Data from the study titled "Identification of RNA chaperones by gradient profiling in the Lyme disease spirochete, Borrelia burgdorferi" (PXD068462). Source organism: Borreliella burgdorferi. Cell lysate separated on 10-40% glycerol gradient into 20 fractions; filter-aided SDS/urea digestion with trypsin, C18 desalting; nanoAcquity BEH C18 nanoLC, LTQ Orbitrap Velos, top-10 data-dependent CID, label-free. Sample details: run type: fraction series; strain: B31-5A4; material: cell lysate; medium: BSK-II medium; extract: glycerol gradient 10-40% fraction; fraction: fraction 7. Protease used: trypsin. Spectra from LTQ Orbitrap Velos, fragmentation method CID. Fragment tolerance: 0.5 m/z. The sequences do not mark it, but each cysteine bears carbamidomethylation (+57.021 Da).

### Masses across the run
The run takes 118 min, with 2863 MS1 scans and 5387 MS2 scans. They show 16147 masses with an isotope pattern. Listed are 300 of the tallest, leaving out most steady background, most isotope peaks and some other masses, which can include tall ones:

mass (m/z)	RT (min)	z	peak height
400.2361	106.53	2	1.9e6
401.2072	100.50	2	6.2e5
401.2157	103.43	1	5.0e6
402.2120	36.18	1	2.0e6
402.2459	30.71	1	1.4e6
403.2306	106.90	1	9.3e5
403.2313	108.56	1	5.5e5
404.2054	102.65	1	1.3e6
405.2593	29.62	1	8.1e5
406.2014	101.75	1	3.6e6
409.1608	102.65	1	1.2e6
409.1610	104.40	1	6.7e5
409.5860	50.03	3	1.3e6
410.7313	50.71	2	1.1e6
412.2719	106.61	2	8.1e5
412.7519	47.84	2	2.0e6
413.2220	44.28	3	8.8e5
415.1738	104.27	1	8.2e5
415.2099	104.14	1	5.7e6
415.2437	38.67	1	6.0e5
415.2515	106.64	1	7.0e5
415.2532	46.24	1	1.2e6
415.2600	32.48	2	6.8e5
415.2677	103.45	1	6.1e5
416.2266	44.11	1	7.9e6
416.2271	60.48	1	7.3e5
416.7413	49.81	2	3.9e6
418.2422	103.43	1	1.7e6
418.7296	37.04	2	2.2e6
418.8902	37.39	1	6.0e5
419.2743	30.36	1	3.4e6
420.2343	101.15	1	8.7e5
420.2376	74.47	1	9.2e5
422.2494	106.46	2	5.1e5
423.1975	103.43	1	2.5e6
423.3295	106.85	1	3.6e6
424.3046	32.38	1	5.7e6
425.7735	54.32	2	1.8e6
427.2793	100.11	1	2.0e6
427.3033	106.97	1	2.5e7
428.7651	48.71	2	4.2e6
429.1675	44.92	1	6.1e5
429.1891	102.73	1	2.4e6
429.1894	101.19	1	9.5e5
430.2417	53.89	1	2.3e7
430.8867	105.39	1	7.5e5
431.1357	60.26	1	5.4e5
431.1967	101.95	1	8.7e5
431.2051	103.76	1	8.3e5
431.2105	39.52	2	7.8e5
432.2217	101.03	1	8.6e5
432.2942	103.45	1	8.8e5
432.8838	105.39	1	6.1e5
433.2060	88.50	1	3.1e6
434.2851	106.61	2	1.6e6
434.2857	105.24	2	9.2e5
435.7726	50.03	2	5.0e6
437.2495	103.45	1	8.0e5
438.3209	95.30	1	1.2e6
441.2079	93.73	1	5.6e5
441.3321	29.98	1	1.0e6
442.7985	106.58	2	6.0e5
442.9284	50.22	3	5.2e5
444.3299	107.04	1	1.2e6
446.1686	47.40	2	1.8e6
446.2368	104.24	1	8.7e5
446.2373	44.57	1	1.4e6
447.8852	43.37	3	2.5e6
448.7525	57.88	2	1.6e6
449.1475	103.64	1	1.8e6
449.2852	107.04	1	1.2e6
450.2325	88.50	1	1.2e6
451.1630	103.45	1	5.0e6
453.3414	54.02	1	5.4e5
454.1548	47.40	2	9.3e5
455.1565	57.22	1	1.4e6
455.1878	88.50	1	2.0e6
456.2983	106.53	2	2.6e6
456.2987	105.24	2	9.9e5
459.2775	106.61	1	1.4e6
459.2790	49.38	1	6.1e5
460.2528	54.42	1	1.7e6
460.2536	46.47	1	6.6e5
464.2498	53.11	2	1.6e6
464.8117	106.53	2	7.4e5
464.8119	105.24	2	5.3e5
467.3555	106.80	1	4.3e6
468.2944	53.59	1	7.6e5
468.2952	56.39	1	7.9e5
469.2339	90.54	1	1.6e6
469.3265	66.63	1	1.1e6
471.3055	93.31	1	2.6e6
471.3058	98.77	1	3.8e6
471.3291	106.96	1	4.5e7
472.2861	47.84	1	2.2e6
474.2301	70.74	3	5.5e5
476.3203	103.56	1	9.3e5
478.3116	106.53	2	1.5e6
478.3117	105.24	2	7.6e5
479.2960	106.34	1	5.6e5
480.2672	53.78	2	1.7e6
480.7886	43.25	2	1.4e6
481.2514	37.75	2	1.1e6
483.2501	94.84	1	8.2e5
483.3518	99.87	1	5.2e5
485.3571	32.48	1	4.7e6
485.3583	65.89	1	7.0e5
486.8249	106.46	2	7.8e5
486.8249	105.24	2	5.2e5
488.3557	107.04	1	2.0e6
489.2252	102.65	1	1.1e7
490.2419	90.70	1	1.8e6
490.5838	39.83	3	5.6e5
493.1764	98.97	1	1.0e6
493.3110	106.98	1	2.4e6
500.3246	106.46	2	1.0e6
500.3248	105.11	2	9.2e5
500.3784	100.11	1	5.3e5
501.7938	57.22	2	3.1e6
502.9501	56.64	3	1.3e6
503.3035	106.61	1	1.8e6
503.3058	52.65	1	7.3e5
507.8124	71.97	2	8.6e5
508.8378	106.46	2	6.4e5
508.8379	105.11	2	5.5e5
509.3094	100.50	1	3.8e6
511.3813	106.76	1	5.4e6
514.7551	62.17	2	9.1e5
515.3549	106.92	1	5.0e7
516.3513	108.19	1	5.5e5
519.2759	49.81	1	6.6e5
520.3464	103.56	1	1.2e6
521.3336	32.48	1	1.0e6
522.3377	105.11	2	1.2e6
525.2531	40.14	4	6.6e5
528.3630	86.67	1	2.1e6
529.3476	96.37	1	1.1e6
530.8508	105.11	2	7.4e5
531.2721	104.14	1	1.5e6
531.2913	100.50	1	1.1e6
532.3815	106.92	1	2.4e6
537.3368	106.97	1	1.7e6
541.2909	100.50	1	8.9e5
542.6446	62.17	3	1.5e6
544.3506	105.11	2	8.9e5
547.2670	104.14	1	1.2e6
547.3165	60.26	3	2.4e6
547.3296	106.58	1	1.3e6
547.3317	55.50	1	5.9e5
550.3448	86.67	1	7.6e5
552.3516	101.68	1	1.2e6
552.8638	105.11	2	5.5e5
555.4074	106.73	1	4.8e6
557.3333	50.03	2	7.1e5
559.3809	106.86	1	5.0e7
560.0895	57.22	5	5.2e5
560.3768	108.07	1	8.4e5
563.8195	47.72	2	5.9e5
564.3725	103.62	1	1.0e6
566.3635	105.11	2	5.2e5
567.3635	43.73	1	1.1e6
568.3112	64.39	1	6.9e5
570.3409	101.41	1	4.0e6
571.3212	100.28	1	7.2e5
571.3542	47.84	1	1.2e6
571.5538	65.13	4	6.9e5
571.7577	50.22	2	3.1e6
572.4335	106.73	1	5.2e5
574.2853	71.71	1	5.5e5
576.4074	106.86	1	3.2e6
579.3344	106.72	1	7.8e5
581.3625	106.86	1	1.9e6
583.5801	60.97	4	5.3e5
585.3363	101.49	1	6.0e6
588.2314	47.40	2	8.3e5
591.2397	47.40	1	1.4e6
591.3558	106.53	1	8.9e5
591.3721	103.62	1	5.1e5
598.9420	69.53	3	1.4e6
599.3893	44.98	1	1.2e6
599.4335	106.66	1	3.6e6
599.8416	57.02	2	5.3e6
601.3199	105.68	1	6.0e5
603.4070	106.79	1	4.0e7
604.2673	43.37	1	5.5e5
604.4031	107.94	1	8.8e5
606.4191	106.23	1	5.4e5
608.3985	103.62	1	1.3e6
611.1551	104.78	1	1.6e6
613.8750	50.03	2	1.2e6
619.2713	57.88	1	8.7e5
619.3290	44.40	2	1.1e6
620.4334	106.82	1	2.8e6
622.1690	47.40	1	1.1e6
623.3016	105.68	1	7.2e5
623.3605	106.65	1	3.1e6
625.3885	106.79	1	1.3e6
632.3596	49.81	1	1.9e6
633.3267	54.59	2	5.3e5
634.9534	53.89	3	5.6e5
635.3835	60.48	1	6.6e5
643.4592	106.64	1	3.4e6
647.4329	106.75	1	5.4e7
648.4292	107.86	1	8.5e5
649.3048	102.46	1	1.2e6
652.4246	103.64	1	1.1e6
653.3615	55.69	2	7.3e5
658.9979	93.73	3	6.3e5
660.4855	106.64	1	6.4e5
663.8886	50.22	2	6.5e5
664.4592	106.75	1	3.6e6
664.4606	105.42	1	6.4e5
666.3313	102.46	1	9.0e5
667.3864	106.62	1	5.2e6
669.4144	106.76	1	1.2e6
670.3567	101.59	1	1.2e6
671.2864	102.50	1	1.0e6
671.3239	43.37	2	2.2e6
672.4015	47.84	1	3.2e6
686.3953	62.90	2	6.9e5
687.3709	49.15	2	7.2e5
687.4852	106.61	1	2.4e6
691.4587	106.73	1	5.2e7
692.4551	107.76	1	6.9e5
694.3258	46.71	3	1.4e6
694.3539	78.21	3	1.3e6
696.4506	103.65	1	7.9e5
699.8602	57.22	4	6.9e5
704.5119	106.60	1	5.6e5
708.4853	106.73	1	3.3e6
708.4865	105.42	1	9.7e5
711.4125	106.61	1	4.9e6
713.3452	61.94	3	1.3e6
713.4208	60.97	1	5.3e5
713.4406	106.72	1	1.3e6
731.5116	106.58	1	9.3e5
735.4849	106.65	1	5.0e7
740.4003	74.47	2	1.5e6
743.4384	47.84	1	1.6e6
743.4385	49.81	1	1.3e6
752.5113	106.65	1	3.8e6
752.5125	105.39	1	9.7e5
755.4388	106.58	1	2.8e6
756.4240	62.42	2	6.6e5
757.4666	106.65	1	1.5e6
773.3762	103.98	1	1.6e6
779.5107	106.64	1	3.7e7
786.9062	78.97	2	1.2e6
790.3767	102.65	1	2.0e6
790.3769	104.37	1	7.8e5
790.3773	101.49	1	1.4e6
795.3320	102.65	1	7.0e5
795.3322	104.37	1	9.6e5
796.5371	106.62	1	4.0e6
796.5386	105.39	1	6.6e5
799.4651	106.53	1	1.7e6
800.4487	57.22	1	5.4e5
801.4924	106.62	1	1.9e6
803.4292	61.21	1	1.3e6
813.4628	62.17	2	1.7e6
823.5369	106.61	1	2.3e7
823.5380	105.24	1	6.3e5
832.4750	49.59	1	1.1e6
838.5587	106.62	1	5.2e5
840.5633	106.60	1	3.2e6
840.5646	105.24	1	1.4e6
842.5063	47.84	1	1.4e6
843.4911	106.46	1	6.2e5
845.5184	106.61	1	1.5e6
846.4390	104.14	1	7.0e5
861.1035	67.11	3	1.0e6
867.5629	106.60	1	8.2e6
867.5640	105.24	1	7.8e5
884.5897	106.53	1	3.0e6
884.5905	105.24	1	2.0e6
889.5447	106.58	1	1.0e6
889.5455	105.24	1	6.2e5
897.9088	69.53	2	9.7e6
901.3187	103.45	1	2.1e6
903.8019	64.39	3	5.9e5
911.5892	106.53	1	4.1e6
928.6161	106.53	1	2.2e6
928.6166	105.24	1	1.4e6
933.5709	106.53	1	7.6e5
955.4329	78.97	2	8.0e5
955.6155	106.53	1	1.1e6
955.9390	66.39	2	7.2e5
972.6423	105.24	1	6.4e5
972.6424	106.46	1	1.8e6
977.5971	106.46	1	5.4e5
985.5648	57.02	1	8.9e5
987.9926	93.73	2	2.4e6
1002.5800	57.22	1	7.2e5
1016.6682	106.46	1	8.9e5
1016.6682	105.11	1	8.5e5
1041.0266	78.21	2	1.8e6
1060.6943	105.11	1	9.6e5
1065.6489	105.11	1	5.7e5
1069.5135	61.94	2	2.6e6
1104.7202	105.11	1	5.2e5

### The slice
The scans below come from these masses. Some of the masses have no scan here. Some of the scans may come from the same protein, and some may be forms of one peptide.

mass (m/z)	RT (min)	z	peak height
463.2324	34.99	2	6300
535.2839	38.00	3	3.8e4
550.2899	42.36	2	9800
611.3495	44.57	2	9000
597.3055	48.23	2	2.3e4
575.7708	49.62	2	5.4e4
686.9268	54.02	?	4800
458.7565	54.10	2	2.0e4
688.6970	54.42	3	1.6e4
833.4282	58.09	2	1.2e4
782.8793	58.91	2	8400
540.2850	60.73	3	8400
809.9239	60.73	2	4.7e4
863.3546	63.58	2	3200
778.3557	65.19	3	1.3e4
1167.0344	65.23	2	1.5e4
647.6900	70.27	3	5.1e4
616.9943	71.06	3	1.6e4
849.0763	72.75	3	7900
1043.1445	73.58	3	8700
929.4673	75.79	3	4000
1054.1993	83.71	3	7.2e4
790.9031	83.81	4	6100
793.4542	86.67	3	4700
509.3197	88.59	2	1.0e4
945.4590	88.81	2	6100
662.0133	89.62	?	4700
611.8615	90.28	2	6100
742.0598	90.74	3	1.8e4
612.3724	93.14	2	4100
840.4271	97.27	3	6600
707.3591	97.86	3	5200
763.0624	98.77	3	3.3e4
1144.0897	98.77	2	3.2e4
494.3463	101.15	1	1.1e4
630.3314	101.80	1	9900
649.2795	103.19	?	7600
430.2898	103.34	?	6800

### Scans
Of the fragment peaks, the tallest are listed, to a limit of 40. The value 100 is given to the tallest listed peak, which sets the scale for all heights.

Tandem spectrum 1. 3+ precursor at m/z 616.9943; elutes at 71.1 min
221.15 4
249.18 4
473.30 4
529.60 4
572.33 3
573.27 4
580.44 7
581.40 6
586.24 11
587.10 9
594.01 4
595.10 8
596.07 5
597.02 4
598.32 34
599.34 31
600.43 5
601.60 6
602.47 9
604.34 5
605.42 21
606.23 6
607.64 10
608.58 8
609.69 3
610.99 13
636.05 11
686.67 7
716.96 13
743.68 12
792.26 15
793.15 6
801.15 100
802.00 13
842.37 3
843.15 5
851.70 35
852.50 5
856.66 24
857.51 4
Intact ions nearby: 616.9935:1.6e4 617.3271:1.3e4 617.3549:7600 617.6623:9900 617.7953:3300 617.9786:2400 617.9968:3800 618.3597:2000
Fragment matches:
ion	m/z
y5+	602.47
y8++ +LDD	473.30
y10++ +LI	586.24
y11++ +V	636.05
y12++ +T	686.67
y13++ +N	743.68
y14++ +D	801.15
y15++ +T	851.70
b2+ +FT	249.18
b13++	716.96
a2+	221.15
p-H2O+++	610.99
Ranking:
1) FTDNTVLILDDGKLER	99%

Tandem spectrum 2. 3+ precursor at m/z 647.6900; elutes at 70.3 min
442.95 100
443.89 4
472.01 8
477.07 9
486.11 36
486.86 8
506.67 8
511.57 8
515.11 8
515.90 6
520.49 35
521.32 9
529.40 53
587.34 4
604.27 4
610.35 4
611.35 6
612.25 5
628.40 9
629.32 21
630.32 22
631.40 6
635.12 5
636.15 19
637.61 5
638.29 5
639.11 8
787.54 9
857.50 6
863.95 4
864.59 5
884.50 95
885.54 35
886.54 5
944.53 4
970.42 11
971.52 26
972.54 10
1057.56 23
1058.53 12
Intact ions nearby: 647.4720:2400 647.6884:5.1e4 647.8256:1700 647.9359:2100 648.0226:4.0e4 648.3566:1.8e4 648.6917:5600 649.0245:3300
Fragment matches:
ion	m/z
y7+	787.54
y8+ +P	884.50
y8++	442.95
y9+ +S	971.52
y12++ +GNL	628.40
y16++	863.95
b5+	587.34
b8+ +VGN	857.50
b9+ +L	970.42
b10+ +S	1057.56
b10++	529.40
b10-H2O++	520.49
y9++ or b9++	486.11
y8+ isotope	885.54
y9+ isotope	972.54
b10+ isotope	1058.53
Ranking:
1) ITKEDVGNLSPGVEEILK	99%

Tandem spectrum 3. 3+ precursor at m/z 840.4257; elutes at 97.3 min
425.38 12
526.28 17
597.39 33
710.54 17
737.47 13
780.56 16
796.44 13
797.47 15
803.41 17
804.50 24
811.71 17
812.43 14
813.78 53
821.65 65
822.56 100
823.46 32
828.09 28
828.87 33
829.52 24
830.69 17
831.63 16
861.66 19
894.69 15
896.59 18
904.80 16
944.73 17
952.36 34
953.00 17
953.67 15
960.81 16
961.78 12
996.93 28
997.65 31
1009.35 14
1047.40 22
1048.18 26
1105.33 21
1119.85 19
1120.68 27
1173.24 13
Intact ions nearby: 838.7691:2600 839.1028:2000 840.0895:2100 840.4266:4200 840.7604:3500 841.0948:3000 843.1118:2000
Fragment matches:
ion	m/z
y3+ +YSR	425.38
y4+ +T	526.28
y5+ +A	597.39
y6+ +L	710.54
y7+ +S	797.47
y8+ +V	896.59
y18++	944.73
y19++ +E	1009.35
b7+	829.52
b16++	861.66
y21-H2O++	1105.33
Ranking:
1) MCPIETPEGPNIGLIVSLATYSR isolated at M+1	70%
2) MCPIETPEGPN(deam)IGLIVSLATYSR	20%

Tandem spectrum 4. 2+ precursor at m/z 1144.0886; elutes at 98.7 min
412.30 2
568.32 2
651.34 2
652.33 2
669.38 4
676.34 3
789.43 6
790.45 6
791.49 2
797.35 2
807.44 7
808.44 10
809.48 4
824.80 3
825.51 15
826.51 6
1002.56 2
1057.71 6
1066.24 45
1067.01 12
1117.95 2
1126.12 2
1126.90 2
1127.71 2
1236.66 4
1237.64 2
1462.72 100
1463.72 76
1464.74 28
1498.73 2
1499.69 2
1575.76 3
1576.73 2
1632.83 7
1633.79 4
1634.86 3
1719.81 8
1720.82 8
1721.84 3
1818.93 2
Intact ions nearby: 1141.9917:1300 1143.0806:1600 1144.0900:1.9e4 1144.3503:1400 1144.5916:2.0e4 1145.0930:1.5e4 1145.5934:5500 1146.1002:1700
Fragment matches:
ion	m/z
y5+	676.34
y6+ +L	789.43
y8+ +NV	1002.56
y10+ +SF	1236.66
y12+ +PE	1462.72
y13+ +I	1575.76
y14+ +G	1632.83
y15+ +S	1719.81
y16+ +V	1818.93
y19++ +PTN	1066.24
b6+	568.32
b9+ +SGI	825.51
b15+	1498.73
b9-H2O+	807.44
b9-NH3+	808.44
a9+	797.35
b9-NH3+ isotope	809.48
b9+ isotope	826.51
y10+ isotope	1237.64
y12+ isotope	1463.72
b15+ isotope	1499.69
y13+ isotope	1576.73
y14+ isotope	1633.79
y15+ isotope	1720.82
Ranking:
1) GVPTNVSGIPESFNVLMQELR	99%

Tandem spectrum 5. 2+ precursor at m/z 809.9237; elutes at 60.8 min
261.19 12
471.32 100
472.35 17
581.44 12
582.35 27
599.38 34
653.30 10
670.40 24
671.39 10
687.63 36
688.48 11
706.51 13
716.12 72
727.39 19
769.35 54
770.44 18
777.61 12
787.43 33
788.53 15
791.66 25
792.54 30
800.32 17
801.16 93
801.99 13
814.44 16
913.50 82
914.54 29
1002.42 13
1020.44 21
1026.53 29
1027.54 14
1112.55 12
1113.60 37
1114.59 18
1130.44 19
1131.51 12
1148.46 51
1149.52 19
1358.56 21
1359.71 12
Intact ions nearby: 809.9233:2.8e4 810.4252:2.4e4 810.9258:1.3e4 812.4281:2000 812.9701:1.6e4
Fragment matches:
ion	m/z
y3+ +GGK	261.19
y5+ +PL	471.32
y6+ +Q	599.38
y7+ +Q	727.39
y8+ +S	814.44
y9+ +V	913.50
y10+ +L	1026.53
y11+ +S	1113.60
y13++ +PY	687.63
y14++ +G	716.12
b10+	1020.44
b11+ +Q	1148.46
b13+ +PL	1358.56
y6-NH3+	582.35
b8-H2O+	787.43
b10-H2O+	1002.42
b11-H2O+	1130.44
p-H2O++	801.16
y5+ isotope	472.35
b8-H2O+ isotope	788.53
y9+ isotope	914.54
y10+ isotope	1027.54
y11+ isotope	1114.59
b11+ isotope	1149.52
b13+ isotope	1359.71
Ranking:
1) STGPYSLVSQQPLGGK	99%

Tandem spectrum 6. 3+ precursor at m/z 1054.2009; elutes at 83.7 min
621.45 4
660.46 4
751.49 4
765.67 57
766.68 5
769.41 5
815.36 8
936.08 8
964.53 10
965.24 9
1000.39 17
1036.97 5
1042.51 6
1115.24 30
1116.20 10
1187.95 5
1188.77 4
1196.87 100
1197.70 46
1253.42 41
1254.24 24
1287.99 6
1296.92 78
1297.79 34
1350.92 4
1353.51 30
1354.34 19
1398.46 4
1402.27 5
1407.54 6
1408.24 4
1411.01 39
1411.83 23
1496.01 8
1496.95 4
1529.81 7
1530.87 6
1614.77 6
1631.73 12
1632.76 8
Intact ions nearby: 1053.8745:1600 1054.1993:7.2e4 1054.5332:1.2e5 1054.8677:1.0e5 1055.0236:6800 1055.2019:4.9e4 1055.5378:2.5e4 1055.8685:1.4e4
Fragment matches:
ion	m/z
y11++	660.46
y13+ +PL	1529.81
y13++	765.67
y16++ +NQV	936.08
y17++ +G	964.53
y18++ +A	1000.39
y20++ +DD	1115.24
y21++ +Y	1196.87
y22++ +I	1253.42
y23++ +S	1296.92
y24++ +L	1353.51
y25++ +D	1411.01
y27++ +GL	1496.01
b8+	769.41
b16+	1631.73
b25++	1350.92
b26++ +I	1407.54
b8-H2O+	751.49
b16-NH3+	1614.77
y13+ isotope	1530.87
b16+ isotope	1632.76
Ranking:
1) GLGLDLSIYDDAGNQVPLTEKEEELINKS	99%

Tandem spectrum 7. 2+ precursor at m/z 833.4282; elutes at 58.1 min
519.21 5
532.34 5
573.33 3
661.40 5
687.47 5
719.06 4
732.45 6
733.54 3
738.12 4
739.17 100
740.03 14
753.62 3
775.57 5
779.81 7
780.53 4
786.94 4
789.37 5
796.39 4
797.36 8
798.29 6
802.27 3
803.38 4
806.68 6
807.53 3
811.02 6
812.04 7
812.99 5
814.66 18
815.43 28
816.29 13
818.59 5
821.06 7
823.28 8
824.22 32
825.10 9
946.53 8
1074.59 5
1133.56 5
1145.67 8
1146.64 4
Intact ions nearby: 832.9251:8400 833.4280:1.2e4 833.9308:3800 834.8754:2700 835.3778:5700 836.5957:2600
Fragment matches:
ion	m/z
y5+	532.34
y6+ +E	661.40
y7+ +A	732.45
y9+ +IT	946.53
y10+ +Q	1074.59
y11+ +A	1145.67
y14++ +PYA	739.17
b11+	1133.56
b8-NH3+ or y8-H2O+	815.43
p-H2O++	824.22
y7+ isotope	733.54
y11+ isotope	1146.64
Ranking:
1) STPYAAQITAESALNK isolated at M+1	99%

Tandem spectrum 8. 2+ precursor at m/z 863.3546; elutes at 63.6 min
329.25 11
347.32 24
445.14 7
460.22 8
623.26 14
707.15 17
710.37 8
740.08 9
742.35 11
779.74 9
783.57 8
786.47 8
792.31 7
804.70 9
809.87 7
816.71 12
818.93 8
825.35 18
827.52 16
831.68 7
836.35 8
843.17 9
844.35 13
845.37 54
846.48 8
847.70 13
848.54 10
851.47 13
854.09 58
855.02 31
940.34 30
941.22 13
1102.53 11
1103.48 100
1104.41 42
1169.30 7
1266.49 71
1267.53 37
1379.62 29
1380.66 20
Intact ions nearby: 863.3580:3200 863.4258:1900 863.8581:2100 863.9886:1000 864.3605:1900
Fragment matches:
ion	m/z
y6+	710.37
y7+ +D	825.35
y8+ +D	940.34
y9+ +Y	1103.48
y10+ +Y	1266.49
y11+ +L	1379.62
y12++ +V	740.08
y13++ +S	783.57
b4+	460.22
b6+ +YY	786.47
b3-H2O+	329.25
y5+ or b5+	623.26
p-H2O++	854.09
y8+ isotope	941.22
y9+ isotope	1104.41
y10+ isotope	1267.53
y11+ isotope	1380.66
Ranking:
1) CSVLYYDDSFDDAR	99%

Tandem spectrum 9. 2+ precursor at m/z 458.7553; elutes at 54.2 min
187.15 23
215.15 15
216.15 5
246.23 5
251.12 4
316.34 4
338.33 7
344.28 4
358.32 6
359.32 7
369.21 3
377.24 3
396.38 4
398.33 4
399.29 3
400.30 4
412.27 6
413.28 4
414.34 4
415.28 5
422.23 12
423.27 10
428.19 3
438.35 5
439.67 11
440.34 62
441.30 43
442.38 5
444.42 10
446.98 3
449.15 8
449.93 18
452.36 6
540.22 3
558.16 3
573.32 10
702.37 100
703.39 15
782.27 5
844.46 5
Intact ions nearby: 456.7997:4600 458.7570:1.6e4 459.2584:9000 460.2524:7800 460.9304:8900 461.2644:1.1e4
Fragment matches:
ion	m/z
y2+ +AR	246.23
y3+ +L	359.32
y5+ +DV	573.32
y6+ +E	702.37
b2+ +TI	215.15
b3+ +E	344.28
b5+ +DV	558.16
b5-H2O+	540.22
a2+	187.15
a3+	316.34
p-H2O++	449.93
y6+ isotope	703.39
Ranking:
1) TIEDVLAR	85%
2) something unlisted	15%

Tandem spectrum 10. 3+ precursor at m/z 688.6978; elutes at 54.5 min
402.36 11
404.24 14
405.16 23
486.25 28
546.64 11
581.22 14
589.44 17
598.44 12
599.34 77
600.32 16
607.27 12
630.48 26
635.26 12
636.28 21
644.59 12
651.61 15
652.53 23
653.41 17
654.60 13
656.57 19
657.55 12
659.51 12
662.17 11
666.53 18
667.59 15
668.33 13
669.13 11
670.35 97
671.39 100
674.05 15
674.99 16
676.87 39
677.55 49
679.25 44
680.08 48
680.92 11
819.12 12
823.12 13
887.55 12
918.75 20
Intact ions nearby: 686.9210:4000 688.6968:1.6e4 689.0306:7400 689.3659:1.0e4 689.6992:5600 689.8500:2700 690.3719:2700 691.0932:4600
Fragment matches:
ion	m/z
y3+ +VQR	402.36
y5+ +ID	630.48
y8+ +GTV	887.55
y17++	918.75
b11++	589.44
b13++ +GT	668.33
b13-H2O++	659.51
y12++ or b6+	656.57
Ranking:
1) NNSLKVPHGTEGTVIDVQR	90%

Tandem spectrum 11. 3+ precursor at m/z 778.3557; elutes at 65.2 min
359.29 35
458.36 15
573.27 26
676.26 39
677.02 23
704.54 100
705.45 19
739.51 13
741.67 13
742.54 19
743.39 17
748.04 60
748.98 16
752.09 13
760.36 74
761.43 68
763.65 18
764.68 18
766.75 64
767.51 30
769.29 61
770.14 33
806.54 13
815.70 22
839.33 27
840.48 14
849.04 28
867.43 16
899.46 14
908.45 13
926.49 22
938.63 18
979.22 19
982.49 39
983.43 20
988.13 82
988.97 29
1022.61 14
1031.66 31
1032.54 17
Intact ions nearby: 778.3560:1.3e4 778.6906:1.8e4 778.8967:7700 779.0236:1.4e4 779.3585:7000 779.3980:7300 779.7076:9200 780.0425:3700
Fragment matches:
ion	m/z
y3+ +SPR	359.29
y4+ +V	458.36
y5+ +D	573.27
y7+ +YM	867.43
y8+ +D	982.49
y13++	748.04
y15++ +TT	849.04
y16++ +T	899.46
b8+	839.33
b9+ +S	926.49
b13++	676.26
b15++ +DY	815.70
b17++ +MD	938.63
b18++ +V	988.13
b19++ +S	1031.66
b9-H2O+	908.45
b15-H2O++	806.54
b18-H2O++	979.22
b19-H2O++	1022.61
y6+ or y12++	704.54
b8+ isotope	840.48
y8+ isotope	983.43
Ranking:
1) ISGDYTTTSPTNIDYMDVSPR	99%

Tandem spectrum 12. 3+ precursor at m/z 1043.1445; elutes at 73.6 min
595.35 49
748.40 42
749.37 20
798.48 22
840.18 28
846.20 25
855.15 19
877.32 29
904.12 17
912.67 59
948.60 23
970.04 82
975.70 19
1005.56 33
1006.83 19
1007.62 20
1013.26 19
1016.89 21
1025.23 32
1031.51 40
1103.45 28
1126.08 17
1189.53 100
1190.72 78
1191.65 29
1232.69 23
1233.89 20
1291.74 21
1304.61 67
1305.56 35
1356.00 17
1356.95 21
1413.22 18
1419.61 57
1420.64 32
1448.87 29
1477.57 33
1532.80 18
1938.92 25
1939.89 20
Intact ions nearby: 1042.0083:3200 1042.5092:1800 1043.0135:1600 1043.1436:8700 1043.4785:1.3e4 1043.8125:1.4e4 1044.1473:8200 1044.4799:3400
Fragment matches:
ion	m/z
y7+	877.32
y8+ +Q	1005.56
y10+ +PS	1189.53
y10++	595.35
y11+ +D	1304.61
y12+ +D	1419.61
y13+ +L	1532.80
y14++ +F	840.18
y16++ +SE	948.60
y17++ +E	1013.26
b10+	1103.45
b11+ +E	1232.69
b14++ +SEF	798.48
b15++ +L	855.15
b16++ +D	912.67
b17+ +D	1938.92
b17++	970.04
b20++ +PSQ	1126.08
b23++ +ESD	1291.74
b24++ +E	1356.00
b26++ +LE	1477.57
b15-H2O++	846.20
y6+ or b6+	748.40
y11+ isotope	1305.56
y12+ isotope	1420.64
b17+ isotope	1939.89
Ranking:
1) ILDKYDLNGAESEFLDDPSQESDELER	99%

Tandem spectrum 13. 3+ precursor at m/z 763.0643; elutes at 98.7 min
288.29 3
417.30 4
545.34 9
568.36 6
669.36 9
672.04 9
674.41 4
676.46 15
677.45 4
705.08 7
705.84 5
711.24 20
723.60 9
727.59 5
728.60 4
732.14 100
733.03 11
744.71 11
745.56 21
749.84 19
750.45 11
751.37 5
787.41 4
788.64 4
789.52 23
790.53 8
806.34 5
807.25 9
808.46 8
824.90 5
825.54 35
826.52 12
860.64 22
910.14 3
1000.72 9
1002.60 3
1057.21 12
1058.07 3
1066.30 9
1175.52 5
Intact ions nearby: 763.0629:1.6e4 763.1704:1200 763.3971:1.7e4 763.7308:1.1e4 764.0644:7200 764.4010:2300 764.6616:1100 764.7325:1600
Same neutral mass as scan 4, at another charge and at about the same time. The peaks in common include that scan's b6+, b9+, y5+, y6+, y8+ and y19++.
Fragment matches:
ion	m/z
y2+ +LR	288.29
y3+ +E	417.30
y4+ +Q	545.34
y5+ +M	676.46
y6+ +L	789.52
y8+ +NV	1002.60
y12++	732.14
y13++ +I	788.64
y15++ +SG	860.64
y16++ +V	910.14
y19++ +PTN	1066.30
b6+	568.36
b9+ +SGI	825.54
b15++	749.84
b19++	1000.72
y11-H2O++	674.41
b20++ or y19-H2O++	1057.21
y5+ isotope	677.45
y6+ isotope	790.53
b9+ isotope	826.52
Ranking:
1) GVPTNVSGIPESFNVLMQELR	99%

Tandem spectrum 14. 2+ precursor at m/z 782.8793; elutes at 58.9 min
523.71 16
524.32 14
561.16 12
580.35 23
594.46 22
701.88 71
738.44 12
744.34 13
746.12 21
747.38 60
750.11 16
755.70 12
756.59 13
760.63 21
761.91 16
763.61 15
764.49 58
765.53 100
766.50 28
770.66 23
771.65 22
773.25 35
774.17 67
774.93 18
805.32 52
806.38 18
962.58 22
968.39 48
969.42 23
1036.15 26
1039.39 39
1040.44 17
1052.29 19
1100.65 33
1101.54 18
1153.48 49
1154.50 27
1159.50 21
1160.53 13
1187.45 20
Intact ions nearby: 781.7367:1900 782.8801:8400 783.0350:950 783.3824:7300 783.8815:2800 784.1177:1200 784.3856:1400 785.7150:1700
Fragment matches:
ion	m/z
y6+	805.32
y7+ +Y	968.39
y8+ +A	1039.39
y9+ +N	1153.48
b6-NH3+	580.35
p-H2O++	774.17
y6+ isotope	806.38
y7+ isotope	969.42
y8+ isotope	1040.44
y9+ isotope	1154.50
Ranking:
1) LNALNAYCNN(deam)LQR	35%
2) LNALNAYCN(deam)NLQR	30%
3) LNALNAYCNNLQ(deam)R	25%
4) something unlisted	10%

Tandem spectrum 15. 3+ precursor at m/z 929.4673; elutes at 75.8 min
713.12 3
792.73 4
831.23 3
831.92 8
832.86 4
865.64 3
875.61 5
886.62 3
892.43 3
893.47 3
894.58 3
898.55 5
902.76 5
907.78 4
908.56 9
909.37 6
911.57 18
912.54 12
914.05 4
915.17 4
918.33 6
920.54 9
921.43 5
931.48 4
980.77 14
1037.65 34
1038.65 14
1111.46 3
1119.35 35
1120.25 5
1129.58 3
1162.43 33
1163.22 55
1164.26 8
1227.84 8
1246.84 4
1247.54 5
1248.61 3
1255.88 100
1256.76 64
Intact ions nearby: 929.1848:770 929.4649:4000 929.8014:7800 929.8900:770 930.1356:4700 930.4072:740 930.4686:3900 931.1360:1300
Fragment matches:
ion	m/z
y9+	1129.58
y17++	980.77
y18++ +N	1037.65
y19++ +Y	1119.35
y20++ +S	1162.43
y22++ +GE	1255.88
b8-H2O+	908.56
Ranking:
1) YLGESYNVPVFESATNEQIQEKLK	90%

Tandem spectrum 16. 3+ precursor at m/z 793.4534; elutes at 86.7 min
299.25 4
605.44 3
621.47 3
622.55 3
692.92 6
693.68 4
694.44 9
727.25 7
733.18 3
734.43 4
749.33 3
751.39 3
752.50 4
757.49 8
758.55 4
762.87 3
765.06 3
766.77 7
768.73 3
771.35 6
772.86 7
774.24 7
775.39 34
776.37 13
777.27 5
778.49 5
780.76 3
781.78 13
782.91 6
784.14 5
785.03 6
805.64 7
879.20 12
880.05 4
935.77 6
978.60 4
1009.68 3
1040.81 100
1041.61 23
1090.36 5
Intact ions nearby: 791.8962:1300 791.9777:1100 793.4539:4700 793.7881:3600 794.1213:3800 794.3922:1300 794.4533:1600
Fragment matches:
ion	m/z
y10+	978.60
y14++	692.92
y16++ +PK	805.64
y17++ +F	879.20
y18++ +L	935.77
y20++ +PL	1040.81
y20+++	694.44
y21++ +V	1090.36
b6+	622.55
b6-NH3+	605.44
b7-NH3+	752.50
Ranking:
1) QAVPLLFPKPPIVGTGMESVVAK	90%

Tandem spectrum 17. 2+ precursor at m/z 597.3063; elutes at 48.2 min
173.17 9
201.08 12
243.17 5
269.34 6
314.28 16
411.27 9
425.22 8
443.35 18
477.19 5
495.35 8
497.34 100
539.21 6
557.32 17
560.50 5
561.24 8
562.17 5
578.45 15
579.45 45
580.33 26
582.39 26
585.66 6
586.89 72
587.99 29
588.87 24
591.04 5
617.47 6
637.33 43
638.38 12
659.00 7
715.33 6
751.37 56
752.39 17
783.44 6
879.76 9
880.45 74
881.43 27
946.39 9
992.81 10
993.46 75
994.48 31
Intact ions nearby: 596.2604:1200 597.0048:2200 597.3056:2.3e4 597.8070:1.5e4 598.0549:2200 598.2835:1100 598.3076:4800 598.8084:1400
Fragment matches:
ion	m/z
y3+ +YTK	411.27
y5+ +PE	637.33
y6+ +N	751.37
y7+ +E	880.45
y8+ +I	993.46
y8++	497.34
b2+ +SL	201.08
b3+ +I	314.28
b4+ +E	443.35
b5+ +N	557.32
b7+ +PE	783.44
b8+ +Y	946.39
b4-H2O+	425.22
b5-H2O+	539.21
a2+	173.17
y5+ isotope	638.38
y6+ isotope	752.39
y7+ isotope	881.43
y8+ isotope	994.48
Ranking:
1) SLIENPEYTK	99%

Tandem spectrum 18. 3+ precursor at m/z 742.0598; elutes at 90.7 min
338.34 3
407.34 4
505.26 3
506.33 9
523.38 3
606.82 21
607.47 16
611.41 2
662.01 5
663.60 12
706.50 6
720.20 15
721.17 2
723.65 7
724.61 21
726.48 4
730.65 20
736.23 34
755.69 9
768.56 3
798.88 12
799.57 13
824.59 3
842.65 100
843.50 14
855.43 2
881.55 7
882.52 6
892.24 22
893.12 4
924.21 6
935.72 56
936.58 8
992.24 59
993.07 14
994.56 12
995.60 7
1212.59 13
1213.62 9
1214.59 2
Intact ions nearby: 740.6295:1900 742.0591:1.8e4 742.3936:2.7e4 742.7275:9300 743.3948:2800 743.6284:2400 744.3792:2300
Fragment matches:
ion	m/z
y6+	726.48
y7+ +E	855.43
y10+ +PFL	1212.59
y10++	606.82
y11++ +I	663.60
y12++ +L	720.20
y13++ +A	755.69
y14++ +S	798.88
y15++ +S	842.65
y16++ +V	892.24
y17++ +S	935.72
y18++ +I	992.24
y18+++	662.01
b3-NH3+	338.34
b5-H2O+	523.38
b6-NH3+	611.41
b8-H2O+	768.56
b9-H2O+	881.55
b10-H2O+	994.56
b17-H2O++	924.21
p-H2O+++	736.23
y10+ isotope	1213.62
Ranking:
1) QLISVSSALIPFLEHNDANR	99%

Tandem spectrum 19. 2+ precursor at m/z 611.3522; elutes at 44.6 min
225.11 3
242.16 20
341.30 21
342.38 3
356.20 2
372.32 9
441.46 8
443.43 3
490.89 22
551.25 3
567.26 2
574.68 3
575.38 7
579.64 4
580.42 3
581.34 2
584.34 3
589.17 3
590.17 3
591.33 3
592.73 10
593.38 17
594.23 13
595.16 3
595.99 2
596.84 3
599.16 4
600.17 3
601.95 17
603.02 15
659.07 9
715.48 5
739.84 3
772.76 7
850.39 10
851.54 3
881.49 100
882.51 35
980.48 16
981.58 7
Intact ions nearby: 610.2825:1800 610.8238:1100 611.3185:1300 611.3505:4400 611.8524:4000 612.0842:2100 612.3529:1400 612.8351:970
Fragment matches:
ion	m/z
y4+	372.32
y5+ +A	443.43
y10+	881.49
y10++	441.46
y11+ +V	980.48
y11++	490.89
b2+ +LQ	242.16
b3+ +V	341.30
b9+	850.39
b2-NH3+	225.11
b9+ isotope	851.54
y10+ isotope	882.51
y11+ isotope	981.58
Ranking:
1) LQVPAAQAAPGAK	90%

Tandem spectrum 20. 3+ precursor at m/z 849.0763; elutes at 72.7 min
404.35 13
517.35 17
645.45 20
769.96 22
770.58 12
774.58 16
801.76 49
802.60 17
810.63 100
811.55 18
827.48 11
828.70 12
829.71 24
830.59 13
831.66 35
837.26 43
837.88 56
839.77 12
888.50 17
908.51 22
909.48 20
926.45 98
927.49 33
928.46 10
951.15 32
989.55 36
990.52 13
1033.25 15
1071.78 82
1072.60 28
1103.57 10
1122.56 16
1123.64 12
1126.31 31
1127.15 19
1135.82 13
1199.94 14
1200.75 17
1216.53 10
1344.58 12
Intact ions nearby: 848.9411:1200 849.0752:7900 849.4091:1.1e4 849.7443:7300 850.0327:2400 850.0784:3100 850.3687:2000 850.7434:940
Fragment matches:
ion	m/z
y3+ +QEK	404.35
y4+ +I	517.35
y5+ +Q	645.45
y6+ +E	774.58
y7+ +N	888.50
y8+ +T	989.55
y14++	810.63
b7+	827.48
b8+ +V	926.45
b10+ +PV	1122.56
b15++	829.71
b17++ +NE	951.15
b19++ +QI	1071.78
b20++ +Q	1135.82
y18-H2O++	1033.25
b14-H2O++	769.96
b8+ isotope	927.49
y8+ isotope	990.52
b10+ isotope	1123.64
Ranking:
1) YLGESYNVPVFESATNEQIQEK	90%

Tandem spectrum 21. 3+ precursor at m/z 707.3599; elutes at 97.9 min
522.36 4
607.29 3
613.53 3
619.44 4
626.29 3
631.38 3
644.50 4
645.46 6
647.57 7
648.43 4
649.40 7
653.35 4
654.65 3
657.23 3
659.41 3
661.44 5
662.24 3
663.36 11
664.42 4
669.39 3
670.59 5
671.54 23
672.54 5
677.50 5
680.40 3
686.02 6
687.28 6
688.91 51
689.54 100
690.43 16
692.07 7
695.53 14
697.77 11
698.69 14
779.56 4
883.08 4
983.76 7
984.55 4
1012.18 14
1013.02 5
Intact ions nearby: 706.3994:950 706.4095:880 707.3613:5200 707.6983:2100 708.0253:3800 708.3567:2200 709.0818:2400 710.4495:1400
Fragment matches: none
Ranking: not identified

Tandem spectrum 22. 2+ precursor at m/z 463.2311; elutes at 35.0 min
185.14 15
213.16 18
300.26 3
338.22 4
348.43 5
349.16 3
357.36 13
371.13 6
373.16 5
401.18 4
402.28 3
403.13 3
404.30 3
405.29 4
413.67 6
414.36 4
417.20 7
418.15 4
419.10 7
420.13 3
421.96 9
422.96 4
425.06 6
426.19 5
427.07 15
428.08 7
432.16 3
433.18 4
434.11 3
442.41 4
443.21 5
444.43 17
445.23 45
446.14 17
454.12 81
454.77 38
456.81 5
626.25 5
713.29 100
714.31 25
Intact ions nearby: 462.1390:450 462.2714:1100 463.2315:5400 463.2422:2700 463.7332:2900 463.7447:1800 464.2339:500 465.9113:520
Fragment matches:
ion	m/z
y2+ +YR	338.22
y4+ +CQ	626.25
y5+ +S	713.29
y5++	357.36
b2+ +VL	213.16
b3+ +S	300.26
a2+	185.14
p-H2O++	454.12
y5+ isotope	714.31
Ranking:
1) VLSCQYR	90%

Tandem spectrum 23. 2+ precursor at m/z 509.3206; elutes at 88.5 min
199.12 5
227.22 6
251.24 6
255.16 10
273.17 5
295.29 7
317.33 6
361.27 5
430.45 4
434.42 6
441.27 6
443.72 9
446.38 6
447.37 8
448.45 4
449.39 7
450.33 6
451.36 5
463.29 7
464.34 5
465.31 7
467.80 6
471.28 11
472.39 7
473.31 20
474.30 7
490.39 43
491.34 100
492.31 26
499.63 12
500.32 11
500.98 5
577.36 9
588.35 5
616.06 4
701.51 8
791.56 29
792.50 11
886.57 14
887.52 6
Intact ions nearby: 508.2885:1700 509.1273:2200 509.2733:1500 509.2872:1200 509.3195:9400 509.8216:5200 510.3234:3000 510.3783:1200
Fragment matches:
ion	m/z
y3+ +GKL	317.33
y4+ +L	430.45
y5+ +F	577.36
y7+ +DV	791.56
b2+ +IL	227.22
b4+ +DV	441.27
b5+ +F	588.35
b6+ +L	701.51
b8+ +GK	886.57
a2+	199.12
b8++ or y8-H2O++	443.72
p-H2O++	500.32
y7+ isotope	792.50
Ranking:
1) ILDVFLGKL	99%

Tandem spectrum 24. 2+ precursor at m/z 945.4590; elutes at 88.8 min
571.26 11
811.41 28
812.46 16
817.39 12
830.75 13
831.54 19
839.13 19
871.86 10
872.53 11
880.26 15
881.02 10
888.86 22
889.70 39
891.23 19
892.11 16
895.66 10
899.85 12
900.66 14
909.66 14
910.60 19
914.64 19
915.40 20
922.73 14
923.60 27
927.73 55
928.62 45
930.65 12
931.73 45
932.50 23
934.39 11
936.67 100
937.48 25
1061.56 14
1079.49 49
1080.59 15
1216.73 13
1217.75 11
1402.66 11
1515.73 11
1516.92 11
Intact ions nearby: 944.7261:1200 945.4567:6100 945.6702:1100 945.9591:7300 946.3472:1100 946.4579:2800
Fragment matches: none
Ranking: unassigned

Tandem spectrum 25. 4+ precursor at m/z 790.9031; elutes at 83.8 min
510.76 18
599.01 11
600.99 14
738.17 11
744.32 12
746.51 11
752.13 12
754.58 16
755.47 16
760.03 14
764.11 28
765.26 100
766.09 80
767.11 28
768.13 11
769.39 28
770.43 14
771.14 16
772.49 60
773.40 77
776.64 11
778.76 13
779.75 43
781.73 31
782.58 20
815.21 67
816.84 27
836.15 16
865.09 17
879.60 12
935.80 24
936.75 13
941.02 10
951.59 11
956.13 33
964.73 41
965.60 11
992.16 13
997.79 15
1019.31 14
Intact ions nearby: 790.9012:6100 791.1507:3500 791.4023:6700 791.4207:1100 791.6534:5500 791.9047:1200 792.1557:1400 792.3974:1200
Fragment matches:
ion	m/z
y14++	815.21
y17++ +GNQ	964.73
y25+++	941.02
y27+++ +GL	997.79
b8+	769.39
b17++ or y23+++	865.09
b8+ isotope	770.43
Ranking:
1) GLGLDLSIYDDAGNQVPLTEKEEELINKS	90%

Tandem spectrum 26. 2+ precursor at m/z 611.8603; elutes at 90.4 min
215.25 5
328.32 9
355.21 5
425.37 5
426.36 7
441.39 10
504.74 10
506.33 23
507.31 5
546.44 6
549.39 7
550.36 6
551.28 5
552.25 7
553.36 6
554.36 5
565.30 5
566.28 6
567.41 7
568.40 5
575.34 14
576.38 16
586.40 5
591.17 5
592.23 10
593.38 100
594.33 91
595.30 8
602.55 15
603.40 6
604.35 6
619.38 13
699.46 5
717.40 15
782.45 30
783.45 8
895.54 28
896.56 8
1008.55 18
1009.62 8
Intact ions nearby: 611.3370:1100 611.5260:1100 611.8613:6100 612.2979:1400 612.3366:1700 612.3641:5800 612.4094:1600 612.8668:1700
Fragment matches:
ion	m/z
y4+	506.33
y5+ +L	619.38
y6+ +Y	782.45
y7+ +I	895.54
y8+ +I	1008.55
y8++	504.74
b2+ +TL	215.25
b3+ +I	328.32
b4+ +I	441.39
b5+ +Y	604.35
b6+ +L	717.40
b5-H2O+	586.40
b6-H2O+	699.46
a5+	576.38
y4+ isotope	507.31
y6+ isotope	783.45
y7+ isotope	896.56
y8+ isotope	1009.62
Ranking:
1) TLIIYLPFSR	99%

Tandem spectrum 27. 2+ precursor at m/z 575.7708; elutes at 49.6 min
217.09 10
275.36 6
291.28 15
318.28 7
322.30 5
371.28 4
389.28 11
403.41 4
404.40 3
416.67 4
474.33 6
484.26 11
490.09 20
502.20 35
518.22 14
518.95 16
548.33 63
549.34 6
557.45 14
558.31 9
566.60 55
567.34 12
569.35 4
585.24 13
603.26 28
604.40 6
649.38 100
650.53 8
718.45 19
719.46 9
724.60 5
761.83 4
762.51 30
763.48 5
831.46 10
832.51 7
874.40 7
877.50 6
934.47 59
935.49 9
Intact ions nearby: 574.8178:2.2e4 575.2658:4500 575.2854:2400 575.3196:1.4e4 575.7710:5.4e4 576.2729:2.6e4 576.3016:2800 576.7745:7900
Fragment matches:
ion	m/z
y2+ +FR	322.30
y4+ +PE	548.33
y5+ +T	649.38
y6+ +I	762.51
y7+ +D	877.50
y8+ +G	934.47
b2+ +SE	217.09
b4+ +GD	389.28
b5+ +I	502.20
b6+ +T	603.26
b4-H2O+	371.28
b5-H2O+	484.26
b6-H2O+	585.24
a5+	474.33
p-H2O++	566.60
y4+ isotope	549.34
b6+ isotope	604.40
y5+ isotope	650.53
y6+ isotope	763.48
y8+ isotope	935.49
Ranking:
1) SEGDITPEFR	99%

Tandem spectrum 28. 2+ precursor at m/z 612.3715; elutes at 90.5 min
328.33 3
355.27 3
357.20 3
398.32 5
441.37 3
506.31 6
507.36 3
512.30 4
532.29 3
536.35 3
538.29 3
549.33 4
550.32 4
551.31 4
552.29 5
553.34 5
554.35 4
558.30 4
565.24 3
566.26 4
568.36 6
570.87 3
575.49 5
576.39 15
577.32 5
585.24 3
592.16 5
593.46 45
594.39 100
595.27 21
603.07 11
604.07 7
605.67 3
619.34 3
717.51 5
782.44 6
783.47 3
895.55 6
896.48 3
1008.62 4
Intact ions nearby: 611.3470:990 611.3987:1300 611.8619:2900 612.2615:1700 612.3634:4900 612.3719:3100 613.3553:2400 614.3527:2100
Fragment matches:
ion	m/z
y4+	506.31
y5+ +L	619.34
y6+ +Y	782.44
y7+ +I	895.55
y8+ +I	1008.62
b3+ +TLI	328.33
b4+ +I	441.37
b6+ +YL	717.51
a5+	576.39
p-H2O++	603.07
y6+ isotope	783.47
y7+ isotope	896.48
Ranking:
1) TLIIYLPFSR isolated at M+1	55%
2) something unlisted	45%

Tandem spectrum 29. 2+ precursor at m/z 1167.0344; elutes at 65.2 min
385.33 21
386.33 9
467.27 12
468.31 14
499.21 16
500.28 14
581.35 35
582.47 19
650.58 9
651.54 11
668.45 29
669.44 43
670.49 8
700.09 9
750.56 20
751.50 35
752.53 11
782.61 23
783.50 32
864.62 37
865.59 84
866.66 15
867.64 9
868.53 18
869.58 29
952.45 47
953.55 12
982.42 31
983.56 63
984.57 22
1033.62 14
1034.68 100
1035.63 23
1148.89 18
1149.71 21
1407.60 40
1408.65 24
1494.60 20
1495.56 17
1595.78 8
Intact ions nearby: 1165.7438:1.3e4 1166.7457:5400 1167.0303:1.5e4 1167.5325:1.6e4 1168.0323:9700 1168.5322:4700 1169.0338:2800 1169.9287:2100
Fragment matches:
ion	m/z
y8+	982.42
y12+	1407.60
y13+ +S	1494.60
y14+ +T	1595.78
y12+ isotope	1408.65
y13+ isotope	1495.56
Ranking:
1) ISGDYTTTSPTNIDYMDVSPR	90%

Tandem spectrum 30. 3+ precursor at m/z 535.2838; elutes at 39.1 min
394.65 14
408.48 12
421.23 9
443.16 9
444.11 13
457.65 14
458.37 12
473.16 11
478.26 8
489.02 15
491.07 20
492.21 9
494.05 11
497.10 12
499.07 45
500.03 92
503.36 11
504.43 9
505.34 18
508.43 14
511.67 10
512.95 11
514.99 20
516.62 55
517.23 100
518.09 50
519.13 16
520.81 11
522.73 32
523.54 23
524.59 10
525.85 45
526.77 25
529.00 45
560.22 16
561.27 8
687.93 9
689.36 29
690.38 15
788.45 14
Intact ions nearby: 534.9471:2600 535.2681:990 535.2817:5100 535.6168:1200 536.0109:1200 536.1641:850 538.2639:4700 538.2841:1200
Fragment matches: none
Ranking: no confident match

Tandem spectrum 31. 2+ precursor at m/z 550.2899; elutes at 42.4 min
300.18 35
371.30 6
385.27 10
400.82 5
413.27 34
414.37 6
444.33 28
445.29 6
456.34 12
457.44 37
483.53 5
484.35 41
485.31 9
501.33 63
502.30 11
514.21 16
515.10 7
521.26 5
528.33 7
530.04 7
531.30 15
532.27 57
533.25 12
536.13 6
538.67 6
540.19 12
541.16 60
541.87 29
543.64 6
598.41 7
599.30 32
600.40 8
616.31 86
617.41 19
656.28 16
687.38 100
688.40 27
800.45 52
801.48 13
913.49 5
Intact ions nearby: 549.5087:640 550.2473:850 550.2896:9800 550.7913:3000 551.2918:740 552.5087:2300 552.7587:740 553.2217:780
Fragment matches:
ion	m/z
y4+	444.33
y5+ +G	501.33
y6+ +D	616.31
y7+ +A	687.38
y8+ +I	800.45
y8++	400.82
y9+ +I	913.49
y9++	457.44
b3+ +GEI	300.18
b4+ +I	413.27
b5+ +A	484.35
b6+ +D	599.30
b7+ +G	656.28
y6-H2O+	598.41
a4+	385.27
a5+	456.34
p-H2O++	541.16
b4+ isotope	414.37
y4+ isotope	445.29
b5+ isotope	485.31
y5+ isotope	502.30
b6+ isotope	600.40
y6+ isotope	617.41
y7+ isotope	688.40
y8+ isotope	801.48
Ranking:
1) GEIIADGPATR	99%

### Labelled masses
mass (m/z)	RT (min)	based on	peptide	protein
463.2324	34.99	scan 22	VLSCQYR	rplY
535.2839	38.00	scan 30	no label	-
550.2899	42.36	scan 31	GEIIADGPATR	rpoB
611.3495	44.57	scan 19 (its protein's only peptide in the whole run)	LQVPAAQAAPGAK	rplK (rests on one peptide)
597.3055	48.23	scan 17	SLIENPEYTK	BB_A52
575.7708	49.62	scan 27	SEGDITPEFR	rpoB
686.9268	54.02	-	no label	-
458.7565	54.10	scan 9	TIEDVLAR	glpA
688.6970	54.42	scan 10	NNSLKVPHGTEGTVIDVQR	rpoB
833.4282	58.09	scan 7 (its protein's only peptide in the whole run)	STPYAAQITAESALNK isolated at M+1	rpsK (rests on one peptide)
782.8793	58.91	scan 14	LNALNAYCNN(deam)LQR (site uncertain)	BB_A52
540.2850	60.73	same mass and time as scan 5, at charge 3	STGPYSLVSQQPLGGK	rpoB
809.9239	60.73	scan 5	STGPYSLVSQQPLGGK	rpoB
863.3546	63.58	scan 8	CSVLYYDDSFDDAR	glpA
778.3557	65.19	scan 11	ISGDYTTTSPTNIDYMDVSPR	rpoB
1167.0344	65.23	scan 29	ISGDYTTTSPTNIDYMDVSPR	rpoB
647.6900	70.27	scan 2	ITKEDVGNLSPGVEEILK	rpoB
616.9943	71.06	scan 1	FTDNTVLILDDGKLER	rplY
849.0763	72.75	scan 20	YLGESYNVPVFESATNEQIQEK	rpoB
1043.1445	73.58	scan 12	ILDKYDLNGAESEFLDDPSQESDELER	BB_A52
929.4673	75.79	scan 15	YLGESYNVPVFESATNEQIQEKLK	rpoB
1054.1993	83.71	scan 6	GLGLDLSIYDDAGNQVPLTEKEEELINKS	rpoB
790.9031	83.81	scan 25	GLGLDLSIYDDAGNQVPLTEKEEELINKS	rpoB
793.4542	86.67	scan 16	QAVPLLFPKPPIVGTGMESVVAK	rpoB
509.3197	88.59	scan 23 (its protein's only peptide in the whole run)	ILDVFLGKL	PF-32 protein (O50875) (rests on one peptide)
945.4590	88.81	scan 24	no label	-
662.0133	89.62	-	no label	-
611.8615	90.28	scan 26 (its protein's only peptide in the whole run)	TLIIYLPFSR	lepB (rests on one peptide)
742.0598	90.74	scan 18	QLISVSSALIPFLEHNDANR	rpoB
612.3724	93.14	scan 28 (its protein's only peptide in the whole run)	TLIIYLPFSR isolated at M+1 (uncertain)	lepB, if the peptide is right (rests on one peptide)
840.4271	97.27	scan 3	MCPIETPEGPNIGLIVSLATYSR isolated at M+1 (uncertain)	rpoB
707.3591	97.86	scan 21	no label	-
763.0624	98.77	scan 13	GVPTNVSGIPESFNVLMQELR	rpoB
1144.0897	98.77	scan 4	GVPTNVSGIPESFNVLMQELR	rpoB
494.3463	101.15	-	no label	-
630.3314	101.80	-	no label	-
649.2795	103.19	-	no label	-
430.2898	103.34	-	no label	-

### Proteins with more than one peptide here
- Scans 1 and 22: 2 peptides of Large ribosomal subunit protein bL25 (rplY, O51727). These scans cover residues 6-12 and 57-72 of its 182 residues.
- Scans 2, 3, 4, 5, 6, 10, 11, 13, 15, 16, 18, 20, 25, 27, 29 and 31: 13 peptides of DNA-directed RNA polymerase subunit beta (rpoB, Q59191). These scans cover residues 510-532, 590-630, 640-662, 729-739, 840-849, 864-900, 972-995, 1042-1057 and 1106-1155 of its 1155 residues.
- Scans 8 and 9: 2 peptides of Glycerol-3-phosphate dehydrogenase (glpA, A5JJM3). These scans cover residues 163-176 and 470-477 of its 527 residues.
- Scans 12, 14 and 17: 3 peptides of Putative outer membrane protein BBA52 (BB_A52, Q44845). These scans cover residues 71-83, 120-129 and 207-233 of its 281 residues.